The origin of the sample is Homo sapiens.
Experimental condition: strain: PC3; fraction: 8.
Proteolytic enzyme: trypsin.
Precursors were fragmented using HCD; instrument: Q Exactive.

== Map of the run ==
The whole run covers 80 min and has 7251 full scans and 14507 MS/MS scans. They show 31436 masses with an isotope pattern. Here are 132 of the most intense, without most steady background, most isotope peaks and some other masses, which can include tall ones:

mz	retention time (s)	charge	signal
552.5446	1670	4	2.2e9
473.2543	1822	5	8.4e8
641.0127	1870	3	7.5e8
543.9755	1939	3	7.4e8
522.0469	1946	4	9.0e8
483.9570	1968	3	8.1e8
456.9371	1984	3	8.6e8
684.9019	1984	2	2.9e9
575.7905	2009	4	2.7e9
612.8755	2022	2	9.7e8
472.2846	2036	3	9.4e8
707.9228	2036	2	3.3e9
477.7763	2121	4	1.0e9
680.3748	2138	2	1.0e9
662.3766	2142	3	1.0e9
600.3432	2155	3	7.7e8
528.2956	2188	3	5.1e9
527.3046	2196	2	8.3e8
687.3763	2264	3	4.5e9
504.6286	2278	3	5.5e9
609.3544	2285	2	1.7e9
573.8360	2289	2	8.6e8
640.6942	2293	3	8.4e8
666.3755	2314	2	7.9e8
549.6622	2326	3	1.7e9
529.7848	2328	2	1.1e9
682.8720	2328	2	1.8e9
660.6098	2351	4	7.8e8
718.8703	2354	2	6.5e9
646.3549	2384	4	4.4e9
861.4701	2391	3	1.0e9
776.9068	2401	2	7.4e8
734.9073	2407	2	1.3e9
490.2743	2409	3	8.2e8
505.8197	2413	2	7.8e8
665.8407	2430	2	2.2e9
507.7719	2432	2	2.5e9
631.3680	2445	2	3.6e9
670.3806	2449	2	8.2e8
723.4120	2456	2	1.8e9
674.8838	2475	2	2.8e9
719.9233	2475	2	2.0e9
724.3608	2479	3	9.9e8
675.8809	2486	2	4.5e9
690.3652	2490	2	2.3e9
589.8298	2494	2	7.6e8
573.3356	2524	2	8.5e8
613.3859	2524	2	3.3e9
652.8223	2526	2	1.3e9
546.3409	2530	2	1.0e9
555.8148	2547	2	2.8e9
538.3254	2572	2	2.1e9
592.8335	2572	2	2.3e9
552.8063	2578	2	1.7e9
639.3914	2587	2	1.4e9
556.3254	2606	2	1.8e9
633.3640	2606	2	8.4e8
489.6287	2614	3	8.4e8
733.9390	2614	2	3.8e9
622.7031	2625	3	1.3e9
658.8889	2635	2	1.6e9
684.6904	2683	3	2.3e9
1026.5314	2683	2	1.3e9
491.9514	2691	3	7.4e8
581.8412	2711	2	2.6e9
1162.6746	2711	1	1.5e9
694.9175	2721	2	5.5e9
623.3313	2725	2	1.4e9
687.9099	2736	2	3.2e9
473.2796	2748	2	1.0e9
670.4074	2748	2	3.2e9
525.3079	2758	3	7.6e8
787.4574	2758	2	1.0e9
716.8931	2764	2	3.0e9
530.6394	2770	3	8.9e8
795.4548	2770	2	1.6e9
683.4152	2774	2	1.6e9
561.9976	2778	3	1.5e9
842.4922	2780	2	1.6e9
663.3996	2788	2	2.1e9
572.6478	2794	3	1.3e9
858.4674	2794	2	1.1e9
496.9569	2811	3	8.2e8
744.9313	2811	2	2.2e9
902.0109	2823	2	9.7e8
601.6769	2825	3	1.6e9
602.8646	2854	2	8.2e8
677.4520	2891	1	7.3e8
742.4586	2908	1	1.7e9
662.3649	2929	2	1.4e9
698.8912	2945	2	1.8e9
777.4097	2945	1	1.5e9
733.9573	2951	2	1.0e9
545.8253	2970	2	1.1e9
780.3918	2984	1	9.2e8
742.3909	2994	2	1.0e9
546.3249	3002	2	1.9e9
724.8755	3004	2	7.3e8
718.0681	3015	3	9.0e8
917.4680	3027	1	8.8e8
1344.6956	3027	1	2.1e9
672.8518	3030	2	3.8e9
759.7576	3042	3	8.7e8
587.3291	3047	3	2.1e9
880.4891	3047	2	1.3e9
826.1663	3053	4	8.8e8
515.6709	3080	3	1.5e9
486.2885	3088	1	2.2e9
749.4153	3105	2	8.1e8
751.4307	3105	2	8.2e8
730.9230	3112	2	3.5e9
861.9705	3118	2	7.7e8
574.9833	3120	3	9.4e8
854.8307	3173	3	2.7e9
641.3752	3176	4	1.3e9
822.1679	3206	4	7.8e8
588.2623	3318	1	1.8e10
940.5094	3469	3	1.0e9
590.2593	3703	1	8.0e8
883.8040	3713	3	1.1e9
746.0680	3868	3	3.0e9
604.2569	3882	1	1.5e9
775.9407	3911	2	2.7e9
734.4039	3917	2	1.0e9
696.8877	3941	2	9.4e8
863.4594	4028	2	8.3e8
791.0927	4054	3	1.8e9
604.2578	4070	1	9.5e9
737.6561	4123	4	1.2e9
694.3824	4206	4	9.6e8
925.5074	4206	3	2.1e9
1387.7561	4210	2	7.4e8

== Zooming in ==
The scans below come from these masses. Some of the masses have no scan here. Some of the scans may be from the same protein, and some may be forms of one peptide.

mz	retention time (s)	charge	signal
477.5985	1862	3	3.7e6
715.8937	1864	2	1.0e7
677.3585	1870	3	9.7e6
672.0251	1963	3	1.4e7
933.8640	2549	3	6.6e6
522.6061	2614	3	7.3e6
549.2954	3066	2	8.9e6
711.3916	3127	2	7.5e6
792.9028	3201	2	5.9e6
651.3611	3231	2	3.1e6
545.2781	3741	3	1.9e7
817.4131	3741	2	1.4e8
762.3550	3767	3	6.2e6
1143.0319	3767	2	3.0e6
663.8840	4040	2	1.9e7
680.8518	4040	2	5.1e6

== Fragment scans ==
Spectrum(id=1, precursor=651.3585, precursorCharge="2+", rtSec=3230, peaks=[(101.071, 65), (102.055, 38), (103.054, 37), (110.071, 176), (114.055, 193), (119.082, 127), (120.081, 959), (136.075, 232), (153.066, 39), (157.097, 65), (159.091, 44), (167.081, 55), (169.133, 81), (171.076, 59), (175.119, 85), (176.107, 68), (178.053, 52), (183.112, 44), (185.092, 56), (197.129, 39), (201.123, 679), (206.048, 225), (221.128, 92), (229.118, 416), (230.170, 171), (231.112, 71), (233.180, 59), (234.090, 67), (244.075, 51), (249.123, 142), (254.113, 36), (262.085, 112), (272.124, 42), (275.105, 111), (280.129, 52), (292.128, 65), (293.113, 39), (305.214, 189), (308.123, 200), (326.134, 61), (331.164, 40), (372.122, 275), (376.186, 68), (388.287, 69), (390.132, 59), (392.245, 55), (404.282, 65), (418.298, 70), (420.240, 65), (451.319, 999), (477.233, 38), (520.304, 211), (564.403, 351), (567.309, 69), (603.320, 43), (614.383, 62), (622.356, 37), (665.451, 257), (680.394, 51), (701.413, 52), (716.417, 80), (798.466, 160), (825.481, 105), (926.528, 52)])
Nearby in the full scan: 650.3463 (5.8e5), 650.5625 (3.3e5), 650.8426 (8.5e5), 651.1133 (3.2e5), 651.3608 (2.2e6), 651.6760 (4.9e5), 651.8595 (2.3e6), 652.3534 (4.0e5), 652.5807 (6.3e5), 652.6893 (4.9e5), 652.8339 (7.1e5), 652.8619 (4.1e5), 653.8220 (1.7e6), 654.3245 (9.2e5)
Annotation: [(451.319, "y1"), (564.403, "y2"), (665.451, "y3"), (825.481, "y4"), (926.528, "y5"), (229.118, "b2"), (376.186, "b3"), (477.233, "b4"), (201.123, "a2"), (221.128, "int(FT-CO)"), (231.112, "int(FT-H2O)"), (234.090, "int(TC[Carbamidomethyl]-CO)"), (244.075, "int(TC[Carbamidomethyl]-H2O)"), (249.123, "int(FT)"), (262.085, "int(TC[Carbamidomethyl])"), (120.081, "imm F"), (305.214, "tag ion")]
Rank 1: DLFTC[Carbamidomethyl]TIK[TMTpro]
ID confidence: secure
Source protein: Cullin-associated NEDD8-dissociated protein 1 (CAND1, Q86VP6)

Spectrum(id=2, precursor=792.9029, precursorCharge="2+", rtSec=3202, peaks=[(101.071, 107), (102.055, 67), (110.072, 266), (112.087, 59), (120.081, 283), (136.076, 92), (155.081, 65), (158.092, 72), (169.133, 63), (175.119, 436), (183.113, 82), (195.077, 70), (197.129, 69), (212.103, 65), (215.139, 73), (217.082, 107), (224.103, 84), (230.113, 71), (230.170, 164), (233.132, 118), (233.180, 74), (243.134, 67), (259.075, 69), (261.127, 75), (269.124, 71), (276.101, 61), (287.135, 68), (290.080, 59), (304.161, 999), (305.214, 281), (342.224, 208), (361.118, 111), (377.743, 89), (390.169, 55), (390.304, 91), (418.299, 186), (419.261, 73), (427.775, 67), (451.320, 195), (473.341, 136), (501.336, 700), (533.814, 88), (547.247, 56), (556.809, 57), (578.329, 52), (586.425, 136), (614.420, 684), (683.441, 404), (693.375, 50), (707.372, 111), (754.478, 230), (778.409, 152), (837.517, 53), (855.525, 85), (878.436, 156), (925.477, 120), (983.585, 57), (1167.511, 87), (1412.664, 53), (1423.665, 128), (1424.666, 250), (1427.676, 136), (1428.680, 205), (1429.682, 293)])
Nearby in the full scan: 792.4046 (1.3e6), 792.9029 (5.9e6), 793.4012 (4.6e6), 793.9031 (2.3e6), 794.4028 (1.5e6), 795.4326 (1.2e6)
Annotation: [(175.119, "y1"), (304.161, "y2"), (547.247, "y5"), (878.436, "y8"), (1167.511, "y10"), (418.299, "b1"), (578.329, "b2"), (707.372, "b3"), (778.409, "b4"), (925.477, "b5"), (158.092, "y1-NH3"), (287.135, "y2-NH3"), (390.304, "a1"), (361.118, "int(C[Carbamidomethyl]EA)"), (102.055, "imm E"), (112.087, "imm R-NH3"), (120.081, "imm F"), (305.214, "tag ion")]
Rank 1: [TMTpro]-LC[Carbamidomethyl]EAFLAGDER
ID confidence: secure
Source protein: Cytosolic endo-beta-N-acetylglucosaminidase (ENGASE, Q8NFI3)

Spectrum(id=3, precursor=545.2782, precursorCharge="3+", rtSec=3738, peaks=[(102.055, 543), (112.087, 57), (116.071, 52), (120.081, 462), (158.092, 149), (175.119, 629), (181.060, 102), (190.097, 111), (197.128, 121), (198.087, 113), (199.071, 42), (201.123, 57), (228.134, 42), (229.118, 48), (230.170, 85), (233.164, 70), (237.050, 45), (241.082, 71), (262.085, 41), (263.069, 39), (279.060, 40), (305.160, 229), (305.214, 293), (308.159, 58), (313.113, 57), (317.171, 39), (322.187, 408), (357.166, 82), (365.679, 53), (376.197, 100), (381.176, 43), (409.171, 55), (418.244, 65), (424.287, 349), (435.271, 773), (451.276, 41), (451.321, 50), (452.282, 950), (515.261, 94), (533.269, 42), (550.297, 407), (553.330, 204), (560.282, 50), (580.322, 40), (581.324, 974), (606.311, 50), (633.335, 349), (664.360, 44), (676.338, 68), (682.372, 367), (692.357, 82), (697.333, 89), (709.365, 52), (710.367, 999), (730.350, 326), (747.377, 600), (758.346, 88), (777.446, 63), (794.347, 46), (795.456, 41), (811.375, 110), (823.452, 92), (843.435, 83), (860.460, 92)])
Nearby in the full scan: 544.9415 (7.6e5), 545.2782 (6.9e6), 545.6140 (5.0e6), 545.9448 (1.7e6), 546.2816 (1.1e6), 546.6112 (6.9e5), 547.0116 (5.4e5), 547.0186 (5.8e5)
Annotation: [(175.119, "y1"), (322.187, "y2"), (435.271, "y3"), (550.297, "y4"), (697.333, "y5"), (811.375, "y6"), (452.282, "b1"), (581.324, "b2"), (710.367, "b3"), (823.452, "b4"), (158.092, "y1-NH3"), (305.160, "y2-NH3"), (418.244, "y3-NH3"), (533.269, "y4-NH3"), (633.335, "y5-CH4SO"), (747.377, "y6-CH4SO"), (794.347, "y6-NH3"), (860.460, "y7-CH4SO"), (692.357, "b3-H2O"), (424.287, "a1"), (553.330, "a2"), (682.372, "a3"), (795.456, "a4"), (201.123, "int(DL-CO)"), (228.134, "int(LN)"), (229.118, "int(DL)"), (262.085, "int(NM[Oxidation])"), (263.069, "int(M[Oxidation]D)"), (102.055, "imm E"), (112.087, "imm R-NH3"), (120.081, "imm F"), (305.214, "tag ion")]
Rank 1: [TMTpro]-FEELNM[Oxidation]DLFR
ID confidence: secure
Source protein: Endoplasmic reticulum chaperone BiP (HSPA5, P11021)

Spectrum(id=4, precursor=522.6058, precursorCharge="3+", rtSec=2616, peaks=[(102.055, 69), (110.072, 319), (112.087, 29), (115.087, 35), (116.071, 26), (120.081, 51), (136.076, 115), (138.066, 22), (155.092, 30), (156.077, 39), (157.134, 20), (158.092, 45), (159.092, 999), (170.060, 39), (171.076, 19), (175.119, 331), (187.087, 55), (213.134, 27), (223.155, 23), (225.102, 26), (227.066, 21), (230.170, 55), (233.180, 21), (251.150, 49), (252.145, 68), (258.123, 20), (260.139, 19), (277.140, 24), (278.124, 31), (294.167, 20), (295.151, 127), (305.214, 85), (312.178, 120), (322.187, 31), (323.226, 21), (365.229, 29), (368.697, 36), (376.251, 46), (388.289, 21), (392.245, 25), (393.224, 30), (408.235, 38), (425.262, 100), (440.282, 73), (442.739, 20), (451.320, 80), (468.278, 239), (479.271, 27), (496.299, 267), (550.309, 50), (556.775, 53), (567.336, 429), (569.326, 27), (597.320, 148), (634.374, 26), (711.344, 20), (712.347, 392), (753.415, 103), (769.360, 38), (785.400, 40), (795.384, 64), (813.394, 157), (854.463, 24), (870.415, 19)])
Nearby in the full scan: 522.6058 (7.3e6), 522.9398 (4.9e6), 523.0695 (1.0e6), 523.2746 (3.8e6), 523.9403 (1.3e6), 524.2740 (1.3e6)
Annotation: [(175.119, "y1"), (312.178, "y2"), (425.262, "y3"), (213.134, "y3++"), (496.299, "y4"), (567.336, "y5"), (753.415, "y6"), (854.463, "y7"), (468.278, "b1"), (597.320, "b2"), (712.347, "b3"), (813.394, "b4"), (158.092, "y1-NH3"), (294.167, "y2-H2O"), (295.151, "y2-NH3"), (408.235, "y3-NH3"), (479.271, "y4-NH3"), (550.309, "y5-NH3"), (368.697, "y6-NH3++"), (795.384, "b4-H2O"), (440.282, "a1"), (569.326, "a2"), (785.400, "a4"), (223.155, "int(LH-CO)"), (251.150, "int(LH)"), (258.123, "int(WA)"), (322.187, "int(ALH)"), (393.224, "int(AALH)"), (102.055, "imm E"), (110.072, "imm H"), (112.087, "imm R-NH3"), (136.076, "imm Y"), (159.092, "imm W"), (305.214, "tag ion")]
Rank 1: [TMTpro]-YEDTWAALHR
ID confidence: secure
Source protein: Dysbindin (DTNBP1, Q96EV8)

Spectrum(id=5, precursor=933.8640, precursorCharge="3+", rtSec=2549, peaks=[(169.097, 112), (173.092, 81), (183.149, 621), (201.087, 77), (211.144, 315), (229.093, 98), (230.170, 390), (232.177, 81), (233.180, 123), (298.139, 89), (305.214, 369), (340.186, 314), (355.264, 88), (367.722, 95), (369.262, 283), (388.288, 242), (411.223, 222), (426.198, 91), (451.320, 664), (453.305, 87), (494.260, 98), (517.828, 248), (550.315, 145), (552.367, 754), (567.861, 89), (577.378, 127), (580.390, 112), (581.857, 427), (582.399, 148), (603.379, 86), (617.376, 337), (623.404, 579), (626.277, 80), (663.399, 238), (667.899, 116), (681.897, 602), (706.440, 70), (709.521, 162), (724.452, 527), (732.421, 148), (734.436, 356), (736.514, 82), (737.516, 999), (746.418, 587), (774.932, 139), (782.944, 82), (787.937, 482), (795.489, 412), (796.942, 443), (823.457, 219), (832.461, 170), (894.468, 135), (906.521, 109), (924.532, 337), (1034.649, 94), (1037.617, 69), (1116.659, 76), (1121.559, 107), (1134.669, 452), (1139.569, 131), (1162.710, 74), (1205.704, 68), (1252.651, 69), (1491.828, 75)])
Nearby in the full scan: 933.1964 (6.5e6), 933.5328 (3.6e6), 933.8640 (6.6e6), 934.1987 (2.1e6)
Annotation: no assignments
Rank 1: not identified

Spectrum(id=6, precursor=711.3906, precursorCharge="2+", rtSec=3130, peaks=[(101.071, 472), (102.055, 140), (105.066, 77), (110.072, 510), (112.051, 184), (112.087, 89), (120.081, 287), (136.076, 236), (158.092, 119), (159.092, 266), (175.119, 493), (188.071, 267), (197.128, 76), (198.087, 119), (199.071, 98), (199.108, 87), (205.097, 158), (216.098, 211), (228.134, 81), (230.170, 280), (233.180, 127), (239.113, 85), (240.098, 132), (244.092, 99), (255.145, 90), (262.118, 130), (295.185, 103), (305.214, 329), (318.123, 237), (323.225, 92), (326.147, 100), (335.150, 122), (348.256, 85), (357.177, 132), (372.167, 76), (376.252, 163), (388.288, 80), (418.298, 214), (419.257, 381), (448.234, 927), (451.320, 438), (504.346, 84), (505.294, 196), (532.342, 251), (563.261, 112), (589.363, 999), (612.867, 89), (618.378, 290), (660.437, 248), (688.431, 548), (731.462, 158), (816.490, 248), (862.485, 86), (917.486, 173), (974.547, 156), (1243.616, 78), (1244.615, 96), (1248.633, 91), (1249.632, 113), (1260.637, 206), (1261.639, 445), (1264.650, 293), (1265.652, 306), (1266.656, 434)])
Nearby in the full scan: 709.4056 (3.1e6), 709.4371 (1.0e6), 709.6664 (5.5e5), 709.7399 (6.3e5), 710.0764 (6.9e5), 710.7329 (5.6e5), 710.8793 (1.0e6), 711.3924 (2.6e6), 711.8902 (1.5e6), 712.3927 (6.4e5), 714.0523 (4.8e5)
Annotation: [(175.119, "y1"), (335.150, "y2"), (448.234, "y3"), (563.261, "y4"), (917.486, "y7"), (376.252, "b1"), (505.294, "b2"), (618.378, "b3"), (731.462, "b4"), (974.547, "b6"), (158.092, "y1-NH3"), (318.123, "y2-NH3"), (348.256, "a1"), (357.177, "int(LQD)"), (101.071, "imm Q"), (102.055, "imm E"), (112.087, "imm R-NH3"), (305.214, "tag ion")]
Rank 1: [TMTpro]-AELLQDIC[Carbamidomethyl]R
ID confidence: secure
Source protein: Vimentin-type intermediate filament-associated coiled-coil protein (VMAC, Q2NL98)

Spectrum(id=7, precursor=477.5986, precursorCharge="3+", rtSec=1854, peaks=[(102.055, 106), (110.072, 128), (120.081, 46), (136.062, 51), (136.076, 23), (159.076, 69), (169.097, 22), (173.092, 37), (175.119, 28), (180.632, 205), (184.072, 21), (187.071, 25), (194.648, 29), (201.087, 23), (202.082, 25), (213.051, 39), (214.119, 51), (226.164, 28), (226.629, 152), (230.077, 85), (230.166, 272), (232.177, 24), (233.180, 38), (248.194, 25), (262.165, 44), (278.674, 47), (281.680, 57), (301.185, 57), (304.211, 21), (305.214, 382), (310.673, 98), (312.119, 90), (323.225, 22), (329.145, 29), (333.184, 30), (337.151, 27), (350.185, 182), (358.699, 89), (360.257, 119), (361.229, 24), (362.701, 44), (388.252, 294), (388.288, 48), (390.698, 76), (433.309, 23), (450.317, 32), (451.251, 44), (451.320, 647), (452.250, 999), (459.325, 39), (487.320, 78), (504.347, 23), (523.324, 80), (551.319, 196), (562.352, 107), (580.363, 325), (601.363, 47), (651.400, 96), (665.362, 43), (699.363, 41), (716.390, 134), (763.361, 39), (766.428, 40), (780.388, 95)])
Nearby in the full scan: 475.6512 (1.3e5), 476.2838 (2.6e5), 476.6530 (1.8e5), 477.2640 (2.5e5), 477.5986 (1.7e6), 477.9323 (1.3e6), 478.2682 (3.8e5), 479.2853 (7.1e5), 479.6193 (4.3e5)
Annotation: [(451.320, "y1"), (226.164, "y1++"), (580.363, "y2"), (651.400, "y3"), (766.428, "y4"), (452.250, "b1"), (551.319, "b2"), (665.362, "b3"), (780.388, "b4"), (433.309, "y1-H2O"), (562.352, "y2-H2O"), (281.680, "y2-H2O++"), (487.320, "b2-CH4SO"), (601.363, "b3-CH4SO"), (716.390, "b4-CH4SO"), (763.361, "b4-NH3"), (523.324, "a2"), (159.076, "int(DA-CO)"), (173.092, "int(AE-CO)"), (187.071, "int(DA)"), (201.087, "int(AE)"), (202.082, "int(ND-CO)"), (214.119, "int(VN)"), (230.077, "int(ND)"), (329.145, "int(VND)"), (102.055, "imm E"), (305.214, "tag ion")]
Rank 1: [TMTpro]-M[Oxidation]VNDAEK[TMTpro]
ID confidence: secure
Source protein: Endoplasmic reticulum chaperone BiP (HSPA5, P11021)

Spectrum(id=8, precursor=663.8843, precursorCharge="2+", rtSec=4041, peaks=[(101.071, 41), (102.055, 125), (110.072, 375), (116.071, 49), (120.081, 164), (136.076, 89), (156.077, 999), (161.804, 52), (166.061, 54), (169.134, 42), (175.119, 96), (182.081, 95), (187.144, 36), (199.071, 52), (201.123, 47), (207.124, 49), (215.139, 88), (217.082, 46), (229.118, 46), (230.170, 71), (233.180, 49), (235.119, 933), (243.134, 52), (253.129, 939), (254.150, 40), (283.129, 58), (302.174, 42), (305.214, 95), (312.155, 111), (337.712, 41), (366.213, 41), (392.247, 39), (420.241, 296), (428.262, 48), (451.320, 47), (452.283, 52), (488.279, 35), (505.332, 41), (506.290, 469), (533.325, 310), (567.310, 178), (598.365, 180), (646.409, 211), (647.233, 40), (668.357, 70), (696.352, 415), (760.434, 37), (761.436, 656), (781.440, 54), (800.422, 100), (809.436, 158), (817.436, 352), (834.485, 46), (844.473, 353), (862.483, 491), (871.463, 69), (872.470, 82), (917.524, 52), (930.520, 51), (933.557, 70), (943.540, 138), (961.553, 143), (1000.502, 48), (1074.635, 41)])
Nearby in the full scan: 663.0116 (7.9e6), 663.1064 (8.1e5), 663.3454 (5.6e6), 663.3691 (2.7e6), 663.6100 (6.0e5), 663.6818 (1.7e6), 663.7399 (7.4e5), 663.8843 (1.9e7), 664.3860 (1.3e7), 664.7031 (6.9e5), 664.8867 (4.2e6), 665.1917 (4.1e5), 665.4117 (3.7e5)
Annotation: [(156.077, "y1"), (253.129, "y2"), (366.213, "y3"), (420.241, "b1"), (533.325, "b2"), (646.409, "b3"), (761.436, "b4"), (862.483, "b5"), (961.553, "b6"), (1074.635, "b7"), (235.119, "y2-H2O"), (844.473, "b5-H2O"), (943.540, "b6-H2O"), (392.247, "a1"), (505.332, "a2"), (834.485, "a5"), (933.557, "a6"), (199.071, "int(DT-H2O)"), (201.123, "int(TV)"), (217.082, "int(DT)"), (229.118, "int(LD)"), (110.072, "imm H"), (305.214, "tag ion")]
Rank 1: [TMTpro]-DLLDTVLPH
ID confidence: secure
Source protein: Cullin-associated NEDD8-dissociated protein 1 (CAND1, Q86VP6)

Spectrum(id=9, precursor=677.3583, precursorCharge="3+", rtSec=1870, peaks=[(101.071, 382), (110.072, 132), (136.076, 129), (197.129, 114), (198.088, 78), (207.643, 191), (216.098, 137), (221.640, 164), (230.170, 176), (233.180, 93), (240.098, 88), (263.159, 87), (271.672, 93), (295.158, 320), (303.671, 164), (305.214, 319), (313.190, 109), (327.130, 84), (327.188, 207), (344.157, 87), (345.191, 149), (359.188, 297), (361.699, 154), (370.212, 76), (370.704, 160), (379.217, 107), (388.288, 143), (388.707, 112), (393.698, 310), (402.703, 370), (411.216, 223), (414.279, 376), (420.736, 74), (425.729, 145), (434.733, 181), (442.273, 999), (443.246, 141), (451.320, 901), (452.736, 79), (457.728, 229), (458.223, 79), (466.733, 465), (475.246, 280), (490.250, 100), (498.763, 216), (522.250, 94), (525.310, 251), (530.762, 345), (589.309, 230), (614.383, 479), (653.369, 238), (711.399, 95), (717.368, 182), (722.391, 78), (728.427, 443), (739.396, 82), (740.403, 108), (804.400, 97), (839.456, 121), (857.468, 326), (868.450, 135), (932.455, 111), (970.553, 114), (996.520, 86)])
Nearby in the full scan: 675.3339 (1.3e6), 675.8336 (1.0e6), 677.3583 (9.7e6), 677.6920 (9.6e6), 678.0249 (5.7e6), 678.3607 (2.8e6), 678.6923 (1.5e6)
Annotation: [(451.320, "y1"), (614.383, "y2"), (728.427, "y3"), (857.468, "y4"), (970.553, "y5"), (442.273, "b1"), (221.640, "b1++"), (589.309, "b2"), (295.158, "b2++"), (717.368, "b3"), (359.188, "b3++"), (804.400, "b4"), (402.703, "b4++"), (932.455, "b5"), (466.733, "b5++"), (530.762, "b6++"), (711.399, "y3-NH3"), (839.456, "y4-H2O"), (525.310, "b2-CH4SO"), (653.369, "b3-CH4SO"), (740.403, "b4-CH4SO"), (393.698, "b4-H2O++"), (457.728, "b5-H2O++"), (458.223, "b5-NH3++"), (996.520, "b6-CH4SO"), (522.250, "b6-NH3++"), (414.279, "a1"), (198.088, "int(QS-H2O)"), (216.098, "int(QS)"), (344.157, "int(QSQ)"), (370.212, "int(QQL)"), (101.071, "imm Q"), (110.072, "imm H"), (136.076, "imm Y"), (305.214, "tag ion")]
Rank 1: [TMTpro]-HM[Oxidation]QSQQLENYK[TMTpro]
ID confidence: secure
Source protein: Dysbindin (DTNBP1, Q96EV8)

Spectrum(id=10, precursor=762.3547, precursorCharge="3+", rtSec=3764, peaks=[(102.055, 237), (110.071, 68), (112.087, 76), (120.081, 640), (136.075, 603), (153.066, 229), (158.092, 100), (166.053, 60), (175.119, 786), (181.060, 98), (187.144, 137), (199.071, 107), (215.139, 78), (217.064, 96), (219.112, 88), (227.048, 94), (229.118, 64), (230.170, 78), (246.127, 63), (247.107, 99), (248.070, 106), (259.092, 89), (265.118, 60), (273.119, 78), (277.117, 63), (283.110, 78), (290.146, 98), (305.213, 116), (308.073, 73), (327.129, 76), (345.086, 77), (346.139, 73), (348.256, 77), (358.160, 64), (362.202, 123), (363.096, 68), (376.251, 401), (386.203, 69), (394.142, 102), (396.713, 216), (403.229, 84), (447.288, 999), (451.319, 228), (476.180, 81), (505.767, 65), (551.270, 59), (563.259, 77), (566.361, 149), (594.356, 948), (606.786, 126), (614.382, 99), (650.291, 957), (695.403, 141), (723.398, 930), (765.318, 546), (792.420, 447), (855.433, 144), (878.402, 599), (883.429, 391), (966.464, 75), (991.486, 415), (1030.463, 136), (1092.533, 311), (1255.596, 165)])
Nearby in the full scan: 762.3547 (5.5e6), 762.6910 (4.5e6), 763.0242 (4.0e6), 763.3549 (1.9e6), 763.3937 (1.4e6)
Annotation: [(175.119, "y1"), (290.146, "y2"), (403.229, "y3"), (563.259, "y4"), (650.291, "y5"), (765.318, "y6"), (878.402, "y7"), (991.486, "y8"), (1092.533, "y9"), (1255.596, "y10"), (376.251, "b1"), (447.288, "b2"), (594.356, "b3"), (723.398, "b4"), (883.429, "b5"), (1030.463, "b6"), (158.092, "y1-NH3"), (273.119, "y2-NH3"), (386.203, "y3-NH3"), (966.464, "b6-CH4SO"), (348.256, "a1"), (566.361, "a3"), (695.403, "a4"), (855.433, "a5"), (187.144, "int(TL-CO)"), (215.139, "int(TL)"), (219.112, "int(AF)"), (229.118, "int(LD)"), (247.107, "int(YT-H2O)"), (248.070, "int(SC[Carbamidomethyl])"), (265.118, "int(YT)"), (277.117, "int(FE)"), (308.073, "int(C[Carbamidomethyl]M[Oxidation])"), (345.086, "int(DSC[Carbamidomethyl]-H2O)"), (363.096, "int(DSC[Carbamidomethyl])"), (476.180, "int(LDSC[Carbamidomethyl])"), (102.055, "imm E"), (112.087, "imm R-NH3"), (120.081, "imm F"), (136.075, "imm Y"), (305.213, "tag ion")]
Rank 1: [TMTpro]-AAFEC[Carbamidomethyl]M[Oxidation]YTLLDSC[Carbamidomethyl]LDR
ID confidence: secure
Source protein: Cullin-associated NEDD8-dissociated protein 1 (CAND1, Q86VP6)

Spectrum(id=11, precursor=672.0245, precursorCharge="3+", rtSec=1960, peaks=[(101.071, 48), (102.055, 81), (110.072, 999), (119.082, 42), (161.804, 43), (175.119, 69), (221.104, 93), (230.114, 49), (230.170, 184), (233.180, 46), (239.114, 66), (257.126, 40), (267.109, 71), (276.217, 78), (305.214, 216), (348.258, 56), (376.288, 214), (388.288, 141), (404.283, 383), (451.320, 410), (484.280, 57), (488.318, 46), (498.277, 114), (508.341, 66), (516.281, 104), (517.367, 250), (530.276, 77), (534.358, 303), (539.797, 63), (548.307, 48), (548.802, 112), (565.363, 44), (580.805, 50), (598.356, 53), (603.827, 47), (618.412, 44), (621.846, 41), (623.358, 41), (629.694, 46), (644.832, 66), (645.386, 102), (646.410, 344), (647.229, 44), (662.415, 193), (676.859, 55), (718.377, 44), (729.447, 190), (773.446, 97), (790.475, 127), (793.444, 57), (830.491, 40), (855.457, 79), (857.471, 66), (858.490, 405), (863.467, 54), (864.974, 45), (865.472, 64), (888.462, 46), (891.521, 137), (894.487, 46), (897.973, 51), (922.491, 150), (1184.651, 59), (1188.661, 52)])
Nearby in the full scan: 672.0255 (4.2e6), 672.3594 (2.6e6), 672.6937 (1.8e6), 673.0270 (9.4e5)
Annotation: [(451.320, "y1"), (598.356, "y2"), (404.283, "b1"), (517.367, "b2"), (646.410, "b3"), (793.444, "b4"), (922.491, "b5"), (530.276, "b6++"), (580.805, "b7++"), (644.832, "b8++"), (534.358, "y2-CH4SO"), (662.415, "y3-CH4SO"), (790.475, "y4-CH4SO"), (891.521, "y5-CH4SO"), (729.447, "b4-CH4SO"), (858.490, "b5-CH4SO"), (376.288, "a1"), (618.412, "a3"), (894.487, "a5"), (221.104, "int(HT-H2O)"), (230.114, "int(TQ)"), (239.114, "int(HT)"), (257.126, "int(QQ)"), (267.109, "int(EH)"), (101.071, "imm Q"), (102.055, "imm E"), (110.072, "imm H"), (305.214, "tag ion")]
Rank 1: [TMTpro]-VLEM[Oxidation]EHTQQM[Oxidation]K[TMTpro]
ID confidence: secure
Source protein: Dysbindin (DTNBP1, Q96EV8)

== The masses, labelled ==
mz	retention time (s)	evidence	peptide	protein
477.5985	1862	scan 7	[TMTpro]-M[Oxidation]VNDAEK[TMTpro]	HSPA5
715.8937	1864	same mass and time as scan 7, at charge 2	[TMTpro]-M[Oxidation]VNDAEK[TMTpro]	HSPA5
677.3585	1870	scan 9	[TMTpro]-HM[Oxidation]QSQQLENYK[TMTpro]	DTNBP1
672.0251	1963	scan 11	[TMTpro]-VLEM[Oxidation]EHTQQM[Oxidation]K[TMTpro]	DTNBP1
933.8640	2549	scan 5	unlabelled	-
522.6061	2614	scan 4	[TMTpro]-YEDTWAALHR	DTNBP1
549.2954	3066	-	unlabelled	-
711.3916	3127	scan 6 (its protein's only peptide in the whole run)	[TMTpro]-AELLQDIC[Carbamidomethyl]R	VMAC (rests on one peptide)
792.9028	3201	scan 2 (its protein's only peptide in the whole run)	[TMTpro]-LC[Carbamidomethyl]EAFLAGDER	ENGASE (rests on one peptide)
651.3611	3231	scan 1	DLFTC[Carbamidomethyl]TIK[TMTpro]	CAND1
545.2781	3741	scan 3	[TMTpro]-FEELNM[Oxidation]DLFR	HSPA5
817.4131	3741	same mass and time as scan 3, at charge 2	[TMTpro]-FEELNM[Oxidation]DLFR	HSPA5
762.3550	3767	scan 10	[TMTpro]-AAFEC[Carbamidomethyl]M[Oxidation]YTLLDSC[Carbamidomethyl]LDR	CAND1
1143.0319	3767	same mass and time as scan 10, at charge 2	[TMTpro]-AAFEC[Carbamidomethyl]M[Oxidation]YTLLDSC[Carbamidomethyl]LDR	CAND1
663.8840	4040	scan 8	[TMTpro]-DLLDTVLPH	CAND1
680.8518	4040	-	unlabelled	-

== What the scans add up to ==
- Scans 1, 8 and 10: 3 peptides of Cullin-associated NEDD8-dissociated protein 1 (CAND1, Q86VP6). These scans cover residues 567-574, 1043-1051 and 1084-1099 of its 1230 residues.
- Scans 3 and 7: 2 peptides of Endoplasmic reticulum chaperone BiP (HSPA5, P11021). These scans cover residues 327-336 and 541-547 of its 654 residues.
- Scans 4, 9 and 11: 3 peptides of Dysbindin (DTNBP1, Q96EV8). These scans cover residues 55-64, 149-159 and 181-191 of its 351 residues.